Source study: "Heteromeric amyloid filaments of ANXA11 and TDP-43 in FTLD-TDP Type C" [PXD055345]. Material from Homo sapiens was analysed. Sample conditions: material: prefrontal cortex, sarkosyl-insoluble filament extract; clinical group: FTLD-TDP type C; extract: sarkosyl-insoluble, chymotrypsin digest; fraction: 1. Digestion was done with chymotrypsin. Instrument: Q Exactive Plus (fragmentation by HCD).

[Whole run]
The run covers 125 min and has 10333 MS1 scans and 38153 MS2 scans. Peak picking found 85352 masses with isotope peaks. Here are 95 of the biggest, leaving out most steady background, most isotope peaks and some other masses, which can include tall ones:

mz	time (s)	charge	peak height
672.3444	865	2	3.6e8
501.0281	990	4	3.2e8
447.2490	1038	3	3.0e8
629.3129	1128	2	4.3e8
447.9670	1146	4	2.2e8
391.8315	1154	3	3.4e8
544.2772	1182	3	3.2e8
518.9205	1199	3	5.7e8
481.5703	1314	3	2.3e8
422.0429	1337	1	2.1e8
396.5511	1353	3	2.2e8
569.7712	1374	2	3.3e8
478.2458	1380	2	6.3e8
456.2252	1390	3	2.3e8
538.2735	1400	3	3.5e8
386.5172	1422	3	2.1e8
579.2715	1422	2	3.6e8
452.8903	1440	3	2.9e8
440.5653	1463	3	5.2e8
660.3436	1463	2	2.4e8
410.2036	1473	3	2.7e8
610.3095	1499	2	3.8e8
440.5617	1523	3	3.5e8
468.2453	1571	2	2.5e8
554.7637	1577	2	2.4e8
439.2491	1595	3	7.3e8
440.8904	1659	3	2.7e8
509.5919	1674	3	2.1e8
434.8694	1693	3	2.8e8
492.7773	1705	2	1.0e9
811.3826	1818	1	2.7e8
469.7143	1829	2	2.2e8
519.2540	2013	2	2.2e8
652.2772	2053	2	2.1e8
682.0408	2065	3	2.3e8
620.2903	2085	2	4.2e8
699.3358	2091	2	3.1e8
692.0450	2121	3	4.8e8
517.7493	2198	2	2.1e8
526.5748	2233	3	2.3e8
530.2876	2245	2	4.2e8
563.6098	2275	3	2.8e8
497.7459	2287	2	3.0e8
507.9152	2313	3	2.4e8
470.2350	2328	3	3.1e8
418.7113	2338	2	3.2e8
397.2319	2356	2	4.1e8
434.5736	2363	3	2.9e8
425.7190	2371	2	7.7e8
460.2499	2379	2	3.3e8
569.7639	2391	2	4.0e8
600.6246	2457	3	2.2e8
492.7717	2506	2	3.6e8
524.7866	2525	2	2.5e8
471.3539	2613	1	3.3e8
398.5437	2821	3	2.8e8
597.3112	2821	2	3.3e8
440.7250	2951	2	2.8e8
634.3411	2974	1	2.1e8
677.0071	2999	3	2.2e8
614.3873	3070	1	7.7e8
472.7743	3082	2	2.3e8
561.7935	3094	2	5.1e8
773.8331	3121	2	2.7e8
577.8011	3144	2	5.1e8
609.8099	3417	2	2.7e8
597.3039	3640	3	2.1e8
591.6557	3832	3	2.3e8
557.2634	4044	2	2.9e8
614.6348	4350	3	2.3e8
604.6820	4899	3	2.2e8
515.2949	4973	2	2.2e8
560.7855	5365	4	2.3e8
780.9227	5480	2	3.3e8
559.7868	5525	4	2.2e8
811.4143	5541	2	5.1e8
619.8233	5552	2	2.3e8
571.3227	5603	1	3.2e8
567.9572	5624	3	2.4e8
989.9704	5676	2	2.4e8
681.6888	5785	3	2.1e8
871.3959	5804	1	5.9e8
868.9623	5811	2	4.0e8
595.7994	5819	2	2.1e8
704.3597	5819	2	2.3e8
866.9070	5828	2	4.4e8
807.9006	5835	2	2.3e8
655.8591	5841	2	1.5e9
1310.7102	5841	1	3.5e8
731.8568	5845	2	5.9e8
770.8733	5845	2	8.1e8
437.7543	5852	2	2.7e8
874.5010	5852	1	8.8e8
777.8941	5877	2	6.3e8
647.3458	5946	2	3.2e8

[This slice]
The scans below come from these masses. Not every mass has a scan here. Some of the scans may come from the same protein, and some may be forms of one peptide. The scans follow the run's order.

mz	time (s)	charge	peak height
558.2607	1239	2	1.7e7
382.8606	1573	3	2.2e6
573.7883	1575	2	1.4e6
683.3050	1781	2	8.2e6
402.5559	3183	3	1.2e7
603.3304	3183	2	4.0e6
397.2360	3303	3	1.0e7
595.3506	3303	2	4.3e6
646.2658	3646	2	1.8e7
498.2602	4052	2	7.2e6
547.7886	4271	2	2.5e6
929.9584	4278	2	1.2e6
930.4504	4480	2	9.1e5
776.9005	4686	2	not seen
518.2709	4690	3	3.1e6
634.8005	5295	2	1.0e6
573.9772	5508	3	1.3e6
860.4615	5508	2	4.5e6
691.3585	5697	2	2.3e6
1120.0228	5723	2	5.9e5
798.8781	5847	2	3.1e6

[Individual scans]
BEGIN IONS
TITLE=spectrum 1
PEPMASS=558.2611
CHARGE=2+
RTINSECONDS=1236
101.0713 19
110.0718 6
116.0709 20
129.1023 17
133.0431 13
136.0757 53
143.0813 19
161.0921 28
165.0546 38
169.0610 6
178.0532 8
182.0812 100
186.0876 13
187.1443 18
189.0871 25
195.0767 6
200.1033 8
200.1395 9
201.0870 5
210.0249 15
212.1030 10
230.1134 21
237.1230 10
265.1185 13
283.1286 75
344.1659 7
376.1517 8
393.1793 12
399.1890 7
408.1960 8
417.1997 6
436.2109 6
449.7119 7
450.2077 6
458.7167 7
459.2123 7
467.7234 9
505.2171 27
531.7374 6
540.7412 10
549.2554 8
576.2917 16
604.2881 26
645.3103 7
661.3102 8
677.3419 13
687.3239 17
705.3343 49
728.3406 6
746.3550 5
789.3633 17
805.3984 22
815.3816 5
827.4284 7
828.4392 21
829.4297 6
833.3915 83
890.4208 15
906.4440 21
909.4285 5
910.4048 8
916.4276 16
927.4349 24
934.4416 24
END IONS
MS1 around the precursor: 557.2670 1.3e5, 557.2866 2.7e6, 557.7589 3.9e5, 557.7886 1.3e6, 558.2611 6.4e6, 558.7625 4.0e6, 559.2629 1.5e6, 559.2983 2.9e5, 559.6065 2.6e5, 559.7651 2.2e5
Candidate: STC[Carbamidomethyl]RVTQTY
Match probability: 99%
Protein: Alkyldihydroxyacetonephosphate synthase, peroxisomal (AGPS, O00116)
Marked peaks: y1 at 182.0812, b7 at 833.3915, y2 at 283.1286, imm(Y) at 136.0757, b6 at 705.3343, a2 at 161.0921, b4 at 505.2171, b5 at 604.2881, b2 at 189.0871, y7 at 927.4349, b8 at 934.4416, a7 at 805.3984, internal TQ at 230.1134, a8 at 906.4440, imm(Q) at 101.0713, b6-H2O at 687.3239, b8-H2O at 916.4276, a5 at 576.2917, a6 at 677.3419, y2-H2O at 265.1185, imm(C(cam)) at 133.0431, y3-H2O at 393.1793, internal TQ-H2O at 212.1030, b8 2+ at 467.7234, b7-H2O 2+ at 408.1960, p-H2O 2+ at 549.2554, y7-NH3 at 910.4048, b8-NH3 2+ at 459.2123, b8-H2O 2+ at 458.7167, b6-H2O 2+ at 344.1659, b7 2+ at 417.1997, y7-H2O at 909.4285, b7-H2O at 815.3816

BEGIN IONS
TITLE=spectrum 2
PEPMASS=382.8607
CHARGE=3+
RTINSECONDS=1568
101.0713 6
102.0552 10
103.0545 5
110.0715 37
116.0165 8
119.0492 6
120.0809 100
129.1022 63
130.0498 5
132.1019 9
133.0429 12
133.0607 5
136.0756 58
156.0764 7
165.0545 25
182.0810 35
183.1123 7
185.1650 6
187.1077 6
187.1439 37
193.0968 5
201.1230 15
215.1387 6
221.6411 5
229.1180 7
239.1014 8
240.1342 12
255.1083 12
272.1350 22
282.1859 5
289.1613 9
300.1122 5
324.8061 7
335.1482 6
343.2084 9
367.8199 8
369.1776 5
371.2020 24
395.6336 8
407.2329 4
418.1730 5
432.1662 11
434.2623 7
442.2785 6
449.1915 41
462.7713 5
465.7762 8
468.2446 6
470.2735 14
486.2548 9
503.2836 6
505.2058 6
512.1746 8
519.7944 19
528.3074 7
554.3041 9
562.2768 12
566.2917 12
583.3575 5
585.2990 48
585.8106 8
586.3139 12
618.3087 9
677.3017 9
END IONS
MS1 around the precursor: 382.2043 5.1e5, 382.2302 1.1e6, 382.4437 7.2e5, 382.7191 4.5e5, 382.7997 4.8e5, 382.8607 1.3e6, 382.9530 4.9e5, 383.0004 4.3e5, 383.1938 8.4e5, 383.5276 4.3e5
Candidate: DRVVDLC[Carbamidomethyl]RN
Match probability: 99%
Protein: Alkyldihydroxyacetonephosphate synthase, peroxisomal (AGPS, O00116)
Marked peaks: b5 at 585.2990, y3 at 449.1915, b3 at 371.2020, b2 at 272.1350, b4 at 470.2735, imm(C(cam)) at 133.0429, y4 at 562.2768, b2-NH3 at 255.1083, y3-NH3 at 432.1662, a3 at 343.2084, y2 at 289.1613, y5 at 677.3017, a4 at 442.2785, y1 at 133.0607

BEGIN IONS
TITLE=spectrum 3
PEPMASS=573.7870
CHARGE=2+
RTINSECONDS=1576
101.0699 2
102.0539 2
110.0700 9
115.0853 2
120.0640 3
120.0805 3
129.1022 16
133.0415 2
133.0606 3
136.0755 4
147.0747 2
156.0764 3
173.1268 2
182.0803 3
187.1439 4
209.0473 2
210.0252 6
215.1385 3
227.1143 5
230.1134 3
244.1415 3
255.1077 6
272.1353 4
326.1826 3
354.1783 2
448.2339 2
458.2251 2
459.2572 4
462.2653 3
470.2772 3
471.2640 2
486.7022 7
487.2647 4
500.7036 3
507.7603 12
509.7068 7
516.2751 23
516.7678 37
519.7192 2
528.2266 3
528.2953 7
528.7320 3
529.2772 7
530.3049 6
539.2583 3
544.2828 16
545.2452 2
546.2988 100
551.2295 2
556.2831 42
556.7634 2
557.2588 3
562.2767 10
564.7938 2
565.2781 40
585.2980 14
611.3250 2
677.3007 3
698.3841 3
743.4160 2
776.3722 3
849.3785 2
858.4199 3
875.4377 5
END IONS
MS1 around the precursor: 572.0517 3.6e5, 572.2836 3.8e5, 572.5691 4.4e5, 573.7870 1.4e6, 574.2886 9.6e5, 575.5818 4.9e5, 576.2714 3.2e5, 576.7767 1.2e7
The same neutral mass as scan 2, in a different charge state and at about the same time. The peaks in common include scan 2's b2, b4, b5, y1, y4 and y5.
Candidate: DRVVDLC[Carbamidomethyl]RN
Match probability: 99%
Protein: Alkyldihydroxyacetonephosphate synthase, peroxisomal (AGPS, O00116)
Marked peaks: p-NH3 2+ at 565.2781, y8 2+ at 516.2751, b5 at 585.2980, b8 2+ at 507.7603, y4 at 562.2767, b2-NH3 at 255.1077, y7 at 875.4377, b2 at 272.1353, b6 at 698.3841, a2 at 244.1415, y1 at 133.0606, y5 at 677.3007, b4 at 470.2772, b7 at 858.4199, y6 at 776.3722, y4-NH3 at 545.2452, b3-NH3 at 354.1783, imm(C(cam)) at 133.0415

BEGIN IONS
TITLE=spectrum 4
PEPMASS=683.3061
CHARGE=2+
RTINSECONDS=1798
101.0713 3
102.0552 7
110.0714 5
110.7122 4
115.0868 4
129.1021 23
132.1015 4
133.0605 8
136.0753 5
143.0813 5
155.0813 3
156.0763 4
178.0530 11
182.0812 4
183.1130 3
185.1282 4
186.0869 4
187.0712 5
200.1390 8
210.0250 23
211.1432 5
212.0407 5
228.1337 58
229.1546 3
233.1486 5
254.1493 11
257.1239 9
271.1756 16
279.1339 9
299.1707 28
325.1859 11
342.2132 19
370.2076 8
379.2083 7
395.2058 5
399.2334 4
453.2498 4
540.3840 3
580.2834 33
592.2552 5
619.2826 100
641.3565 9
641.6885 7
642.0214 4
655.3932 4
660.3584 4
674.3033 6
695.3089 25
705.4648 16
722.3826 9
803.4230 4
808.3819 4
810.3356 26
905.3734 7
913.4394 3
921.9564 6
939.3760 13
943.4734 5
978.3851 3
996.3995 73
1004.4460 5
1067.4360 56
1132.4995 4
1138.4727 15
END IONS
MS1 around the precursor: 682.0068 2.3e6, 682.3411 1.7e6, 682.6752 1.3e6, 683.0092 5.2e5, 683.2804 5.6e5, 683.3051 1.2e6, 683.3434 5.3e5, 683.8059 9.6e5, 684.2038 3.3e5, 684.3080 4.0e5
Candidate: GGLAAGEDN[Deamidated]GQRGY
Match probability: 99%
Protein: Alkyldihydroxyacetonephosphate synthase, peroxisomal (AGPS, O00116)
Marked peaks: y9 at 996.3995, b3 at 228.1337, y10 at 1067.4360, y5 at 580.2834, b4 at 299.1707, y7 at 810.3356, y6 at 695.3089, a5 at 342.2132, a4 at 271.1756, y11 at 1138.4727, y8 at 939.3760, a3 at 200.1390, b5 at 370.2076, imm(E) at 102.0552, p-H2O 2+ at 674.3033, y3 at 395.2058, internal AA at 143.0813, imm(Y) at 136.0753, internal GE at 187.0712, y1 at 182.0812, internal AA-CO at 115.0868, internal GQ at 186.0869, internal LA at 185.1282, imm(Q) at 101.0713, y9-H2O at 978.3851

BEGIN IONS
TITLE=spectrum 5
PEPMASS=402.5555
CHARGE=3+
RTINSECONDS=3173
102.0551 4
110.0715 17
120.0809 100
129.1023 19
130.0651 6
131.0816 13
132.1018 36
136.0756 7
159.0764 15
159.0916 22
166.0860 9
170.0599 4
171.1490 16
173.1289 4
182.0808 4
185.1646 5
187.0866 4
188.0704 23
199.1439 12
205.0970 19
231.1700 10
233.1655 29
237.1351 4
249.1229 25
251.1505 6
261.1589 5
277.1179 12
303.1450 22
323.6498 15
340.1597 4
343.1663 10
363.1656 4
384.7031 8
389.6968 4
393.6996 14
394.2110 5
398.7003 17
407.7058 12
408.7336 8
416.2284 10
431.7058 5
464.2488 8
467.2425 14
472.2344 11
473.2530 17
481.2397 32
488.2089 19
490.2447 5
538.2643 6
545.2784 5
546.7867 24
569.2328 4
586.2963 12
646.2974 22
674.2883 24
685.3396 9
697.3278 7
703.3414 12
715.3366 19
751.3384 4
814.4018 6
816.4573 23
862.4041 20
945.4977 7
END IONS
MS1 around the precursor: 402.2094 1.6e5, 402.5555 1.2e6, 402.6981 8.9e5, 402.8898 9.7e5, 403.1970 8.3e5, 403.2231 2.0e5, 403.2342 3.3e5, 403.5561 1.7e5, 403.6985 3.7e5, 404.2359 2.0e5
Candidate: LFEGDREKVL
Match probability: 99%
Protein: Alkyldihydroxyacetonephosphate synthase, peroxisomal (AGPS, O00116)
Marked peaks: imm(F) at 120.0809, y1 at 132.1018, a2 at 233.1655, y9 2+ at 546.7867, y7 at 816.4573, y8 2+ at 473.2530, y2 at 231.1700, y8-H2O 2+ at 464.2488, y7 2+ at 408.7336, y8 at 945.4977, b2 at 261.1589, imm(E) at 102.0551

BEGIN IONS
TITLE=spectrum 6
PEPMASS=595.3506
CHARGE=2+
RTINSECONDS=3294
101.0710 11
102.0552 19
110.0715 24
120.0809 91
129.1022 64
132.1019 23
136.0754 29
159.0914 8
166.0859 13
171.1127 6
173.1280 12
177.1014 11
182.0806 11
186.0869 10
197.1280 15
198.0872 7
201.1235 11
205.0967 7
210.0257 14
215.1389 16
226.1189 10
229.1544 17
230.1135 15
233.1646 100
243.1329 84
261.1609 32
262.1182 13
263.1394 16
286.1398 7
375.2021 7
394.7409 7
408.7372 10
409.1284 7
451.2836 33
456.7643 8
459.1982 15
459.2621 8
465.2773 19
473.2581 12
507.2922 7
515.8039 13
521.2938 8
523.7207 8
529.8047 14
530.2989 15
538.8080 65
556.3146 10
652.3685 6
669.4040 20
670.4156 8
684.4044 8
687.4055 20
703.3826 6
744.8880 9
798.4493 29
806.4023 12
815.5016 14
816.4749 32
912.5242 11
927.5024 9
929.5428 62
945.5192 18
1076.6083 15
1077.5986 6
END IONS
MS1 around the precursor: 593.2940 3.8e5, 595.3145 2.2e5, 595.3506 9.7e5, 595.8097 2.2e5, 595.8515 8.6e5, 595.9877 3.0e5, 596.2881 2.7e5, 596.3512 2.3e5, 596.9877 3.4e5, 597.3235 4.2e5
Candidate: IFNKKGQIEL
Match probability: 99%
Protein: Alkyldihydroxyacetonephosphate synthase, peroxisomal (AGPS, O00116)
Marked peaks: a2 at 233.1646, imm(F) at 120.0809, y2-H2O at 243.1329, y9 2+ at 538.8080, b8 at 929.5428, b2 at 261.1609, b7 at 816.4749, b7-H2O at 798.4493, y1 at 132.1019, y6 at 687.4055, y6-H2O at 669.4040, b8 2+ at 465.2773, imm(E) at 102.0552, y9 at 1076.6083, y9-NH3 2+ at 530.2989, y7 at 815.5016, b9 2+ at 529.8047, internal FN at 262.1182, b8-NH3 at 912.5242, imm(Q) at 101.0710, b7 2+ at 408.7372, internal GQ at 186.0869, b9-NH3 2+ at 521.2938, b6-H2O at 670.4156, b8-NH3 2+ at 456.7643, b3 at 375.2021

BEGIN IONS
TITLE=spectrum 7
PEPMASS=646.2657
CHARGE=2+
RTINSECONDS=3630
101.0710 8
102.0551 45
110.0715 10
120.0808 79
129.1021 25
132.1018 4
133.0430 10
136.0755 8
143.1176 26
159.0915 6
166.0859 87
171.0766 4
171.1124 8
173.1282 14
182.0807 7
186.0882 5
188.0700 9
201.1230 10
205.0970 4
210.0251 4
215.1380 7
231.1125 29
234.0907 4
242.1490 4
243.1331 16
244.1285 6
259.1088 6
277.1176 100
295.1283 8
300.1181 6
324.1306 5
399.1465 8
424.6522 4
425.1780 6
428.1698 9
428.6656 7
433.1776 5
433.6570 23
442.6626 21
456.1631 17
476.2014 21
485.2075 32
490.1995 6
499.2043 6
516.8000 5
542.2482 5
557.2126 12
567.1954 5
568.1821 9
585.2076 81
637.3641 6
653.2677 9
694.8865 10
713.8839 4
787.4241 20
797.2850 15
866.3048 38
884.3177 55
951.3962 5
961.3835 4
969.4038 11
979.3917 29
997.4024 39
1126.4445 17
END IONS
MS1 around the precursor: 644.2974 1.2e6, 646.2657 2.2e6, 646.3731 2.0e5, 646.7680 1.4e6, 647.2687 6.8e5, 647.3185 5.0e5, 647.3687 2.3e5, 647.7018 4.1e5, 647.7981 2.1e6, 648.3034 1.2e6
Candidate: C[Carbamidomethyl]TGHEPDSLEF
Match probability: 98%
Protein: Alkyldihydroxyacetonephosphate synthase, peroxisomal (AGPS, O00116)
Marked peaks: y2-H2O at 277.1176, y1 at 166.0859, b5 at 585.2076, imm(F) at 120.0808, b8 at 884.3177, imm(E) at 102.0551, b9 at 997.4024, b8-H2O at 866.3048, b9-H2O at 979.3917, b8-H2O 2+ at 433.6570, b8 2+ at 442.6626, b10 at 1126.4445, b4 at 456.1631, internal LE at 243.1331, b7 at 797.2850, internal SL-CO at 173.1282, a5 at 557.2126, a9 at 969.4038, imm(H) at 110.0715, a1 at 133.0430, internal SL at 201.1230, a4 at 428.1698, y2 at 295.1283, b7 2+ at 399.1465, internal LE-CO at 215.1380, b9-H2O 2+ at 490.1995, internal PDS at 300.1181, b9 2+ at 499.2043, internal TGHE at 425.1780, internal GHE at 324.1306, internal PDSLE at 542.2482, b5-H2O at 567.1954, a2 at 234.0907

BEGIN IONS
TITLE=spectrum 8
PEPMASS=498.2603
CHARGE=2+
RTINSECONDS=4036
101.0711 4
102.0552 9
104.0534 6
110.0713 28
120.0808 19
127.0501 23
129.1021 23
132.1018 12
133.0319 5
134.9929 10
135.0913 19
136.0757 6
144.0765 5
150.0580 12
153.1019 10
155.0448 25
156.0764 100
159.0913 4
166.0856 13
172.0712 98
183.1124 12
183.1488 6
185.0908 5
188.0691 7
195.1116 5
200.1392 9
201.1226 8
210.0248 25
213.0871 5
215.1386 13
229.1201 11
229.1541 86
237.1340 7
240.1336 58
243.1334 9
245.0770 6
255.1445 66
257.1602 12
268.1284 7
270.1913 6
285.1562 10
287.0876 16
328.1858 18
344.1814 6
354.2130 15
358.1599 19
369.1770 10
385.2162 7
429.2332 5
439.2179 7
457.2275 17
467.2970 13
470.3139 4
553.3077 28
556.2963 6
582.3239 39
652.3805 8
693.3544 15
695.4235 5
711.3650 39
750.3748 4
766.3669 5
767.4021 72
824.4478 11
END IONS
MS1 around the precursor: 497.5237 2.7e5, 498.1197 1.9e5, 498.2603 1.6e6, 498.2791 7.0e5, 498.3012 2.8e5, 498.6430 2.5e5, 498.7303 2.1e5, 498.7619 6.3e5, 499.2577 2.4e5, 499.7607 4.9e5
Candidate: GNIEDLVVH
Match probability: 99%
Protein: Alkyldihydroxyacetonephosphate synthase, peroxisomal (AGPS, O00116)
Marked peaks: y1 at 156.0764, b2 at 172.0712, y2 at 255.1445, y5 at 582.3239, y6 at 711.3650, imm(H) at 110.0713, b2-NH3 at 155.0448, internal IED at 358.1599, internal DLV at 328.1858, internal EDLV at 457.2275, y6-H2O at 693.3544, y3 at 354.2130, internal IE-CO at 215.1386, y4 at 467.2970, a3 at 257.1602, y7 at 824.4478, internal DL at 229.1201, b3 at 285.1562, imm(E) at 102.0552, internal IE at 243.1334, internal DL-CO at 201.1226, b3-NH3 at 268.1284, y2-H2O at 237.1340, internal ED at 245.0770, a2 at 144.0765

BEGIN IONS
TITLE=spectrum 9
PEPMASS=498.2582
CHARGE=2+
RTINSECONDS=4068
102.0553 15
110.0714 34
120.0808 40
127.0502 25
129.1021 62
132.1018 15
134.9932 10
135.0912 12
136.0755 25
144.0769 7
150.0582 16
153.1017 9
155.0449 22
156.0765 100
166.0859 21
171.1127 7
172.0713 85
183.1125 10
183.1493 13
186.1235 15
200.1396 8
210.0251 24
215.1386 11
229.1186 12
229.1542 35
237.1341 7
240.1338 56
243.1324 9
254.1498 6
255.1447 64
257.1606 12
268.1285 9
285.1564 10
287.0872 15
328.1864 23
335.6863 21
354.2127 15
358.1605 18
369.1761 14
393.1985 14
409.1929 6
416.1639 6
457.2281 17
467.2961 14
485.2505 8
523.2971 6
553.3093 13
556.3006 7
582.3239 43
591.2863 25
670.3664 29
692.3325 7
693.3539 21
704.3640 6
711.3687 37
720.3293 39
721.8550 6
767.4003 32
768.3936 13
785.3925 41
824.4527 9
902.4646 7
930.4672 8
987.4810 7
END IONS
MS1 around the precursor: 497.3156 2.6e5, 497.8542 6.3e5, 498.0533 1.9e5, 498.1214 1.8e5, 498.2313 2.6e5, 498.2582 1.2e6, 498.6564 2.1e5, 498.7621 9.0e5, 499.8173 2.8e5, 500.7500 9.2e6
Same precursor as scan 8. Recurring here: that scan's b3, y1, y2, y3, y4, y5, y6 and y7.
Candidate: GNIEDLVVH
Match probability: 90%
Protein: Alkyldihydroxyacetonephosphate synthase, peroxisomal (AGPS, O00116)
Marked peaks: y1 at 156.0765, b2 at 172.0713, y2 at 255.1447, y5 at 582.3239, y6 at 711.3687, imm(H) at 110.0714, internal DLV at 328.1864, b2-NH3 at 155.0449, y6-H2O at 693.3539, internal IED at 358.1605, internal EDLV at 457.2281, y3 at 354.2127, imm(E) at 102.0553, y4 at 467.2961, a3 at 257.1606, b3 at 285.1564, b3-NH3 at 268.1285, y7 at 824.4527, a2 at 144.0769, y2-H2O at 237.1341

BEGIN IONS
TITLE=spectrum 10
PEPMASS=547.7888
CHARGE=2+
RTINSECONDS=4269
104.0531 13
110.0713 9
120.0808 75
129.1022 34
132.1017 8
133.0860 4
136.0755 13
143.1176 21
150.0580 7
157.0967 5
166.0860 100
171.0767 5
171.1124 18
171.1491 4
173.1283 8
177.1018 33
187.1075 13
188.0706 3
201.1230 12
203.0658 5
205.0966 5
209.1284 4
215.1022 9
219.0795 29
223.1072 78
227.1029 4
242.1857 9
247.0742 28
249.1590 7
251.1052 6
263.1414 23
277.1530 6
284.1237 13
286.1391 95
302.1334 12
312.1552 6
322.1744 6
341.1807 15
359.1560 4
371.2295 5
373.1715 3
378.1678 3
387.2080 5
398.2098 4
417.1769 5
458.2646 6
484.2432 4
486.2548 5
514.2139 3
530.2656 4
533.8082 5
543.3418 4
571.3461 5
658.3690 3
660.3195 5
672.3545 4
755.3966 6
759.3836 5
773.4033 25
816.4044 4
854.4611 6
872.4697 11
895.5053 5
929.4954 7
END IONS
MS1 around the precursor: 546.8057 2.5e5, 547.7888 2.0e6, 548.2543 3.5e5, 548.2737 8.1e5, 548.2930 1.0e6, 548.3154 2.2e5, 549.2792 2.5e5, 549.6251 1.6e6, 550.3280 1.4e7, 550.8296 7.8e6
Candidate: LKESISDVGF
Match probability: 99%
Protein: Alkyldihydroxyacetonephosphate synthase, peroxisomal (AGPS, O00116)
Marked peaks: y1 at 166.0860, y2 at 223.1072, imm(F) at 120.0808, b7 at 773.4033, internal SDV-H2O at 284.1237, internal SDV at 302.1334, b8 at 872.4697, b2 at 242.1857, b9 at 929.4954, b7-H2O at 755.3966, y3 at 322.1744, b8-H2O at 854.4611, b4 at 458.2646, y2-H2O at 205.0966, b5 at 571.3461, b3 at 371.2295, b7 2+ at 387.2080, internal SDVG at 359.1560, b6 at 658.3690

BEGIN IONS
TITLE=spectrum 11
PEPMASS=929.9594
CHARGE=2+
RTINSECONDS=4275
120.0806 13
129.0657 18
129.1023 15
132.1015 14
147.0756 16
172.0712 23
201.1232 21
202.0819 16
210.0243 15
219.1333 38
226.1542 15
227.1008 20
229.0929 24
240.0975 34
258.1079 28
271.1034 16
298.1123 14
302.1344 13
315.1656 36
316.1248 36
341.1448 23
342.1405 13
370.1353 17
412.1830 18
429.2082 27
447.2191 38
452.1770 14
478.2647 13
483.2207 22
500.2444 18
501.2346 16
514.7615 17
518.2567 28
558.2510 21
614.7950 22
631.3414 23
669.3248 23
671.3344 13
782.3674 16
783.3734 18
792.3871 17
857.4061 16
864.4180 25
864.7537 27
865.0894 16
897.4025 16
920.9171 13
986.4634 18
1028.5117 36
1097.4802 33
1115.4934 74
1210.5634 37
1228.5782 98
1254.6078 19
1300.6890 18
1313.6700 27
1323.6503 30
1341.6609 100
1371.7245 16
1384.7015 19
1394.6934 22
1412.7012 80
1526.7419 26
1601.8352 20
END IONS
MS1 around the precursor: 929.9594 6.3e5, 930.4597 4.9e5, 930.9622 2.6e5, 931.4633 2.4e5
Candidate: EQTEAAAREEILANGGSL
Match probability: 99%
Protein: Alkyldihydroxyacetonephosphate synthase, peroxisomal (AGPS, O00116)
Marked peaks: b12 at 1341.6609, b11 at 1228.5782, b13 at 1412.7012, b10 at 1115.4934, y2 at 219.1333, y5 at 447.2191, b11-H2O at 1210.5634, y4-H2O at 315.1656, internal NGGS at 316.1248, b2-H2O at 240.0975, b10-H2O at 1097.4802, b12-H2O at 1323.6503, y6 at 518.2567, b2 at 258.1079, y5-H2O at 429.2082, a12 at 1313.6700, b14 at 1526.7419, b17 2+ at 864.4180, internal NGG at 229.0929, y7 at 631.3414, internal NG at 172.0712, b3-H2O at 341.1448, b11 2+ at 614.7950, b13-H2O at 1394.6934, b10 2+ at 558.2510, y2-H2O at 201.1232, a13 at 1384.7015, y6-H2O at 500.2444, y13 at 1300.6890, b15-H2O 2+ at 783.3734, b15 2+ at 792.3871, internal GGS at 202.0819, y6-NH3 at 501.2346, b8 at 857.4061, y14 at 1371.7245, y1 at 132.1015, b12 2+ at 671.3344, internal TEA at 302.1344

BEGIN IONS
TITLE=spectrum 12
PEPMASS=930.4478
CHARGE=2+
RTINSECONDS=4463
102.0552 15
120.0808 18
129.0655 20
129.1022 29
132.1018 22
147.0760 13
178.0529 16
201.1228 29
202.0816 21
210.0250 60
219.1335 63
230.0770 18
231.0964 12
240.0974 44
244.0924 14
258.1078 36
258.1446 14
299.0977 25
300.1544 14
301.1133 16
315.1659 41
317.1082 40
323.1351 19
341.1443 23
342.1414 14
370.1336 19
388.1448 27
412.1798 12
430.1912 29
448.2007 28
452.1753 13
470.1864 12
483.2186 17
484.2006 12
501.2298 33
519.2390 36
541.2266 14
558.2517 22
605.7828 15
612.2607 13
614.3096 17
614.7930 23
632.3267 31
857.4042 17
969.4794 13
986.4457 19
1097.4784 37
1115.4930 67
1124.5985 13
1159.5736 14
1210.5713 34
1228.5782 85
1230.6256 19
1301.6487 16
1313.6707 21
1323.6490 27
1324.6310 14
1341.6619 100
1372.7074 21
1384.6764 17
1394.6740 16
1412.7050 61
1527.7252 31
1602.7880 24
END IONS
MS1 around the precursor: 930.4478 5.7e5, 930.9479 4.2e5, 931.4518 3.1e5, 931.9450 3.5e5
Compared with scan 11, this peptide measures about 0.98 Da heavier. The peaks in common include scan 11's b10, b10 2+, b11, b11 2+, b12, b13, y1 and y2. Moved by the same mass: that scan's b14 to 1527.7252, y5 to 448.2007, y6 to 519.2390, y7 to 632.3267, y13 to 1301.6487.
Candidate: EQTEAAAREEILAN[Deamidated]GGSL
Match probability: 99%
Protein: Alkyldihydroxyacetonephosphate synthase, peroxisomal (AGPS, O00116)
Marked peaks: b12 at 1341.6619, b11 at 1228.5782, b10 at 1115.4930, y2 at 219.1335, b13 at 1412.7050, b2-H2O at 240.0974, y4-H2O at 315.1659, internal N[Deamidated]GGS at 317.1082, b10-H2O at 1097.4784, y6 at 519.2390, b2 at 258.1078, b11-H2O at 1210.5713, y6-H2O at 501.2298, y7 at 632.3267, b14 at 1527.7252, y5-H2O at 430.1912, y2-H2O at 201.1228, y5 at 448.2007, b12-H2O at 1323.6490, y16 at 1602.7880, b11 2+ at 614.7930, b3-H2O at 341.1443, b10 2+ at 558.2517, y1 at 132.1018, a12 at 1313.6707, internal GGS at 202.0816, y14 at 1372.7074, y12 at 1230.6256, b9 at 986.4457, internal N[Deamidated]GG at 230.0770, y7-H2O at 614.3096, b8 at 857.4042, y13 at 1301.6487, b13-H2O at 1394.6740, internal AN[Deamidated]GG at 301.1133, b11-H2O 2+ at 605.7828, a1 at 102.0552, internal AN[Deamidated]G at 244.0924, b12-NH3 at 1324.6310, y11 at 1159.5736, internal LAN[Deamidated] at 300.1544, y3-H2O at 258.1446, b5-H2O at 541.2266, b6-H2O at 612.2607, b4-H2O at 470.1864, internal TE at 231.0964

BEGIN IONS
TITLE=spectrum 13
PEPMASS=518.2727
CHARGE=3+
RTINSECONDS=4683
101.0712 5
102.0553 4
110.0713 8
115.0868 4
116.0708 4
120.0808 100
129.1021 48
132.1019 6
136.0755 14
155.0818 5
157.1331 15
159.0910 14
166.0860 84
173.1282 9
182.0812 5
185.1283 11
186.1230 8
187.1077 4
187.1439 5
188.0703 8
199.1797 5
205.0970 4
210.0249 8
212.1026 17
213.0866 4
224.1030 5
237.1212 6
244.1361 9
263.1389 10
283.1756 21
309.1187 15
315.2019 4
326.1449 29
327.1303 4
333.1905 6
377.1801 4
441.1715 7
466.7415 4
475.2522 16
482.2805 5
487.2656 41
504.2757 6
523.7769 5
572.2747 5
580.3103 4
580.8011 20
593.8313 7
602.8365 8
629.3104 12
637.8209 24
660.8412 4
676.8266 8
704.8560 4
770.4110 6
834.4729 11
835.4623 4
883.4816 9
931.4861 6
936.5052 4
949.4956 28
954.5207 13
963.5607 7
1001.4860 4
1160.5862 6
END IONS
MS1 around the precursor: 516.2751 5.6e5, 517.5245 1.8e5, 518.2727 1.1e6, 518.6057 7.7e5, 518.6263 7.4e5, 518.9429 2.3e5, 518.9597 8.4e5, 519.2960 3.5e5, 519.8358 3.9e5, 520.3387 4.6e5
Candidate: KSVKEYVDPNNIF
Match probability: 99%
Protein: Alkyldihydroxyacetonephosphate synthase, peroxisomal (AGPS, O00116)
Marked peaks: imm(F) at 120.0808, y1 at 166.0860, internal PNN at 326.1449, b8 at 949.4956, b11 2+ at 637.8209, b10 2+ at 580.8011, internal PN at 212.1026, b8 2+ at 475.2522, imm(Y) at 136.0755, b11-NH3 2+ at 629.3104, b7 at 834.4729, internal YV at 263.1389, internal DPNN at 441.1715, b10 at 1160.5862, b8-H2O at 931.4861, b9 2+ at 523.7769, internal DP at 213.0866, b8-NH3 2+ at 466.7415, b3 at 315.2019, imm(E) at 102.0553, internal SV at 187.1077, internal DPN at 327.1303

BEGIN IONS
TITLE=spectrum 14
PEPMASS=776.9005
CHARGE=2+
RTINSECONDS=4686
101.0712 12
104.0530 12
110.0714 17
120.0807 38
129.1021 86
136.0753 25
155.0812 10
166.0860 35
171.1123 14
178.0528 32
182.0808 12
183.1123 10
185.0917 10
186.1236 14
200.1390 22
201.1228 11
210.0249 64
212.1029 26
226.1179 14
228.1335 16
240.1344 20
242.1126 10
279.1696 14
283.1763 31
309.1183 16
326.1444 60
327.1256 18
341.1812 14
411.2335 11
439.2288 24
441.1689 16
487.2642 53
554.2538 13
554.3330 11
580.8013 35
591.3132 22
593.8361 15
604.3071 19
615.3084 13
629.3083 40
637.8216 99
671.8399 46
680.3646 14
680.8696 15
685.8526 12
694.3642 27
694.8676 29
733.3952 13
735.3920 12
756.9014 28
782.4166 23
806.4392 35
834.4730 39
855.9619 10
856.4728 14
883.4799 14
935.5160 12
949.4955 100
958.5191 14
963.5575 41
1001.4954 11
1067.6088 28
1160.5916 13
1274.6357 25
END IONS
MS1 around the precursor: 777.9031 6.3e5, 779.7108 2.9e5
Same neutral mass as scan 13, at another charge and at about the same time. Recurring here: that scan's b7, b8, b10, b10 2+, b11 2+ and y1.
Candidate: KSVKEYVDPNNIF
Match probability: 99%
Protein: Alkyldihydroxyacetonephosphate synthase, peroxisomal (AGPS, O00116)
Marked peaks: b8 at 949.4955, b11 2+ at 637.8216, internal PNN at 326.1444, b11-NH3 2+ at 629.3083, b7 at 834.4730, imm(F) at 120.0807, y1 at 166.0860, b10 2+ at 580.8013, b12 2+ M+1 at 694.8676, b12 2+ at 694.3642, imm(Y) at 136.0753, b11 at 1274.6357, internal PNNI at 439.2288, y5 at 604.3071, internal DPNN at 441.1689, y2 at 279.1696, b10 at 1160.5916, b12-NH3 2+ at 685.8526, b5-H2O at 554.3330

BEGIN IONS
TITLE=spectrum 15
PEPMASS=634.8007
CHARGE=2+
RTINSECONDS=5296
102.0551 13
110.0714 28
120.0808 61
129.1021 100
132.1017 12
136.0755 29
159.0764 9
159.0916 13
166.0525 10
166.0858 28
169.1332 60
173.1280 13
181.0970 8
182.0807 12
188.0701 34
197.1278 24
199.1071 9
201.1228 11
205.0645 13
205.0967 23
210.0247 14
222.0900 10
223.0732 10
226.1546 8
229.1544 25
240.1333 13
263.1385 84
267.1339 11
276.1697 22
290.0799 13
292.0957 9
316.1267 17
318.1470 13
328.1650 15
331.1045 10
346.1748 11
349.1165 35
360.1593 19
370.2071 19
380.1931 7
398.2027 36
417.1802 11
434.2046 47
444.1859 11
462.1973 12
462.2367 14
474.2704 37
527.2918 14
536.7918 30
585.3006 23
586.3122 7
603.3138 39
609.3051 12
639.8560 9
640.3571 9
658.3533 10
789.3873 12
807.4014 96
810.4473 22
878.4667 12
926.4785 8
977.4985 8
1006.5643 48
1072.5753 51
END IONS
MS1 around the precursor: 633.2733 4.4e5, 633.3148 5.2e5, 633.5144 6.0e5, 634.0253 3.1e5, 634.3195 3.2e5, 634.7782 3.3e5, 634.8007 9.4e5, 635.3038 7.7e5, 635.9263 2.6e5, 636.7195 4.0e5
Candidate: SGM[Oxidation]GLPTFKEW
Match probability: 99%
Protein: Alkyldihydroxyacetonephosphate synthase, peroxisomal (AGPS, O00116)
Marked peaks: y6 at 807.4014, imm(F) at 120.0808, a5 at 434.2046, internal PTFKE at 603.3138, internal PTFK at 474.2704, b5-CH4SO at 398.2027, b4 at 349.1165, y1 at 205.0967, y2-H2O at 316.1267, internal PTF-H2O at 328.1650, y3 at 462.2367, imm(E) at 102.0551, imm(W) at 159.0916, internal M[Oxidation]GL at 318.1470, y6-H2O at 789.3873, y4 at 609.3051, b5 at 462.1973, internal PTF at 346.1748, b5-H2O at 444.1859, b4-H2O at 331.1045, b3 at 292.0957, y8 at 977.4985

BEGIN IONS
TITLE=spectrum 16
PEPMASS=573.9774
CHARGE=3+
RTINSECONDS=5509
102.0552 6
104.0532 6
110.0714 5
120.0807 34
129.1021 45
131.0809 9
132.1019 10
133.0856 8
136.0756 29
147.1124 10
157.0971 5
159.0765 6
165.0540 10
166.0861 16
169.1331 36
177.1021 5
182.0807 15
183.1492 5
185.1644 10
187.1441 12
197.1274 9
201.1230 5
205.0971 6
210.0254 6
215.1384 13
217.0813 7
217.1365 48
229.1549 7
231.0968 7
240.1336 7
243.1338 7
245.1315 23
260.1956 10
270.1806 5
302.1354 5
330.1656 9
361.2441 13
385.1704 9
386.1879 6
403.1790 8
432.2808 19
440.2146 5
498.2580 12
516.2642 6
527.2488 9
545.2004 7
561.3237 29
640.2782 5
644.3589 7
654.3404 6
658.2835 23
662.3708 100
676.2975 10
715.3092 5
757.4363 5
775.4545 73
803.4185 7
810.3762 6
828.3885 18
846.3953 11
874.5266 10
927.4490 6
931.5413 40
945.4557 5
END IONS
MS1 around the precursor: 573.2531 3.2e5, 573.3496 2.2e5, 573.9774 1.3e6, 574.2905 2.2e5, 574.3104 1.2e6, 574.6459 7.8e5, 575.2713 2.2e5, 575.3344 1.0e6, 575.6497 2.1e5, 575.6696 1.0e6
Candidate: IMGSEGTLGVITEATIK
Match probability: 99%
Protein: Alkyldihydroxyacetonephosphate synthase, peroxisomal (AGPS, O00116)
Marked peaks: y6 at 662.3708, y7 at 775.4545, a2 at 217.1365, y1-H2O at 129.1021, y9 at 931.5413, y5 at 561.3237, b7-H2O at 658.2835, b2 at 245.1315, y4 at 432.2808, b9-H2O at 828.3885, y3 at 361.2441, internal TL at 215.1384, internal TL-CO at 187.1441, b9 at 846.3953, y1 at 147.1124, y2 at 260.1956, b7 at 676.2975, y8 at 874.5266, internal TL-H2O at 197.1274, internal GT-CO at 131.0809, internal TEAT at 403.1790, internal SE at 217.0813, internal TE at 231.0968, y6-H2O at 644.3589, imm(E) at 102.0552, internal GT at 159.0765, imm(M) at 104.0532, internal LGV at 270.1806, internal TEA at 302.1354, internal GV at 157.0971

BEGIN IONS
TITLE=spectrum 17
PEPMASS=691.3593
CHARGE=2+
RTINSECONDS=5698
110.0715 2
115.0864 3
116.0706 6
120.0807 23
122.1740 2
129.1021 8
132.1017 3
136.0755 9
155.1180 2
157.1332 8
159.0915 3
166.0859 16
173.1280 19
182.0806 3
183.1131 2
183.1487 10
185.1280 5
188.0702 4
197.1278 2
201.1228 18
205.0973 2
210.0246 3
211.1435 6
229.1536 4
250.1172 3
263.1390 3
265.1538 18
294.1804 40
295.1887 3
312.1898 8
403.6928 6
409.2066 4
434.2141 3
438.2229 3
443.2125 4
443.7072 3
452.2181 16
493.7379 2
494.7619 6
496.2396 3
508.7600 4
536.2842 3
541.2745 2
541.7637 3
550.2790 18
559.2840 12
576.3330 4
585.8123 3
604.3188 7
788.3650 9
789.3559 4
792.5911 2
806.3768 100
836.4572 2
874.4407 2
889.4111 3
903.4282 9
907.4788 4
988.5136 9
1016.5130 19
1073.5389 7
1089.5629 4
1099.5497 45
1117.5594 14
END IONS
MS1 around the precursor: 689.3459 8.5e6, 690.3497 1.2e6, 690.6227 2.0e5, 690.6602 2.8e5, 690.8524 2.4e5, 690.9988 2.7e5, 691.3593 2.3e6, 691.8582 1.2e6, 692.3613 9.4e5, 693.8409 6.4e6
Candidate: NYRGISDPLTVF
Match probability: 99%
Protein: Alkyldihydroxyacetonephosphate synthase, peroxisomal (AGPS, O00116)
Marked peaks: b7 at 806.3768, b10-H2O at 1099.5497, internal PLT-H2O at 294.1804, imm(F) at 120.0807, b9 at 1016.5130, internal IS-CO at 173.1280, internal IS at 201.1228, b10-H2O 2+ at 550.2790, y2 at 265.1538, y1 at 166.0859, b8 2+ at 452.2181, b10 at 1117.5594, b10 2+ at 559.2840, internal PL-CO at 183.1487, imm(Y) at 136.0755, b7-H2O at 788.3650, b8 at 903.4282, a9 at 988.5136, internal PLT at 312.1898, b5 at 604.3188, b7 2+ at 403.6928, internal PL at 211.1435, b7-NH3 at 789.3559, a10 at 1089.5629, y5 at 576.3330, b9 2+ at 508.7600, b8-H2O 2+ at 443.2125, b8-NH3 2+ at 443.7072, b3 at 434.2141, a2 at 250.1172, internal IS-H2O at 183.1131

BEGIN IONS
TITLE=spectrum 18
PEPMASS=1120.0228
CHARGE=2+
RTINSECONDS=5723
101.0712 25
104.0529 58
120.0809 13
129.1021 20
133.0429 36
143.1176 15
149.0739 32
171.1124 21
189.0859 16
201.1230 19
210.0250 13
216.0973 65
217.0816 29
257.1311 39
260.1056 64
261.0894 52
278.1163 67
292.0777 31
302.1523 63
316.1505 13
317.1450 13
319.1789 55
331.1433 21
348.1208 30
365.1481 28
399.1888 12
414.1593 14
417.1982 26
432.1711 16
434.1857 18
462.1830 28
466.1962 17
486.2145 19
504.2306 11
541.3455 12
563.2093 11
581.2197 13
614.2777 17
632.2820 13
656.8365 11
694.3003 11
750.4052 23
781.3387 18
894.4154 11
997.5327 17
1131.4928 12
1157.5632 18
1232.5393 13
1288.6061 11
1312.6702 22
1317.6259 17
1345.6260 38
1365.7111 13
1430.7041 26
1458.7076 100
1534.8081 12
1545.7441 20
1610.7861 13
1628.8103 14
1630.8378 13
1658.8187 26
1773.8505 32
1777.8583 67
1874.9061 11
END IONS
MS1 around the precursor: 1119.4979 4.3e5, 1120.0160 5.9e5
Candidate: GLMC[Carbamidomethyl]PADETRTIISLDTSQM
Match probability: 99%
Protein: Alkyldihydroxyacetonephosphate synthase, peroxisomal (AGPS, O00116)
Marked peaks: b13 at 1458.7076, y2 at 278.1163, y16 at 1777.8583, internal SQ at 216.0973, y2-H2O at 260.1056, b3 at 302.1523, imm(M) at 104.0529, y2-NH3 at 261.0894, b12 at 1345.6260, imm(C(cam)) at 133.0429, b16 at 1773.8505, internal MC[Carbamidomethyl] at 292.0777, y3-NH3 at 348.1208, internal DT at 217.0816, y3 at 365.1481, b4 at 462.1830, a13 at 1430.7041, internal SLDT at 417.1982, b15 at 1658.8187, imm(Q) at 101.0712, b2 at 171.1124, b14 at 1545.7441, internal IS at 201.1230, y7 at 781.3387, a4 at 434.1857, y4 at 466.1962, a12 at 1317.6259, internal DTSQ at 432.1711, internal TS at 189.0859, a2 at 143.1176, internal SLD at 316.1505, internal TSQ at 317.1450, b11 at 1232.5393, y12 at 1365.7111, y5 at 581.2197, b10 at 1131.4928, y6 at 694.3003, b17 at 1874.9061, y5-H2O at 563.2093, y8 at 894.4154

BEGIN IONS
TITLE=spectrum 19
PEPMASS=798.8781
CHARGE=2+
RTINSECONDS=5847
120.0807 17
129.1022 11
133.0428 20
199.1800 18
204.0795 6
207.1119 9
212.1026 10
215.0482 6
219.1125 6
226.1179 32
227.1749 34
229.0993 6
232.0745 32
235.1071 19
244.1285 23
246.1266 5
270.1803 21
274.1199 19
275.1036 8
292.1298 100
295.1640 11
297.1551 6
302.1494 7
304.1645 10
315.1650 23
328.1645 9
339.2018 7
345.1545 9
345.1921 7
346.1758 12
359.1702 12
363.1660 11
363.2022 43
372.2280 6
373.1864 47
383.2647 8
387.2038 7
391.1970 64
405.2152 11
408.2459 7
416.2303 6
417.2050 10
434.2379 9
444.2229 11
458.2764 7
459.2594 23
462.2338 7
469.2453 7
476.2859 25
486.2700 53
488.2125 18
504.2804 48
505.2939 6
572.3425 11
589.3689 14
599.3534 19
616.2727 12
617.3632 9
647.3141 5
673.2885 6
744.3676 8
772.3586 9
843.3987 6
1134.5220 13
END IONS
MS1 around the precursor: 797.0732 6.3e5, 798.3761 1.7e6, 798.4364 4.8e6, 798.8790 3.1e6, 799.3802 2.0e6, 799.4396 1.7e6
Candidate: GSVAFPNFEQGVAC[Carbamidomethyl]L isolated at M+1
Match probability: 99%
Protein: Alkyldihydroxyacetonephosphate synthase, peroxisomal (AGPS, O00116)
Marked peaks: y2 at 292.1298, b3-H2O at 226.1179, b3 at 244.1285, b4 at 315.1650, imm(C(cam)) at 133.0428, y2-H2O at 274.1199, internal PNFE at 488.2125, imm(F) at 120.0807, b11 at 1134.5220, internal PNFEQ at 616.2727, internal FPN at 359.1702, y3 at 363.1660, b5-H2O at 444.2229, a5 at 434.2379, b5 at 462.2338, b4-H2O at 297.1551, internal PNFEQG at 673.2885, y6 at 647.3141

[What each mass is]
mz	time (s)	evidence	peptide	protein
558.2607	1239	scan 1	STC[Carbamidomethyl]RVTQTY	AGPS
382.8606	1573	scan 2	DRVVDLC[Carbamidomethyl]RN	AGPS
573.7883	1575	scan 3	DRVVDLC[Carbamidomethyl]RN	AGPS
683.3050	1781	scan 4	GGLAAGEDN[Deamidated]GQRGY	AGPS
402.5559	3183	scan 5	LFEGDREKVL	AGPS
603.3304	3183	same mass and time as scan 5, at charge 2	LFEGDREKVL	AGPS
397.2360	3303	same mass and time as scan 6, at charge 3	IFNKKGQIEL	AGPS
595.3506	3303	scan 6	IFNKKGQIEL	AGPS
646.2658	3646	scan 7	C[Carbamidomethyl]TGHEPDSLEF	AGPS
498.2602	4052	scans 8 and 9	GNIEDLVVH	AGPS
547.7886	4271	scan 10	LKESISDVGF	AGPS
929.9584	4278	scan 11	EQTEAAAREEILANGGSL	AGPS
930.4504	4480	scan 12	EQTEAAAREEILAN[Deamidated]GGSL	AGPS
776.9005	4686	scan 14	KSVKEYVDPNNIF	AGPS
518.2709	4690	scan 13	KSVKEYVDPNNIF	AGPS
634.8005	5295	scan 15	SGM[Oxidation]GLPTFKEW	AGPS
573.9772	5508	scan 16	IMGSEGTLGVITEATIK	AGPS
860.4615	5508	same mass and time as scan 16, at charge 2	IMGSEGTLGVITEATIK	AGPS
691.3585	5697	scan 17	NYRGISDPLTVF	AGPS
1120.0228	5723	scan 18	GLMC[Carbamidomethyl]PADETRTIISLDTSQM	AGPS
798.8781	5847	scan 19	GSVAFPNFEQGVAC[Carbamidomethyl]L isolated at M+1	AGPS

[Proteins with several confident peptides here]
- Scans 1, 2, 3, 4, 5, 6, 7, 8, 9, 10, 11, 12, 13, 14, 15, 16, 17, 18 and 19: 15 peptides of Alkyldihydroxyacetonephosphate synthase, peroxisomal (AGPS, O00116). These scans cover residues 104-113, 121-131, 244-263, 297-307, 327-335, 364-380, 391-405, 469-478, 492-505, 535-543, 563-571, 584-613, 627-636 and 640-652 of its 658 residues.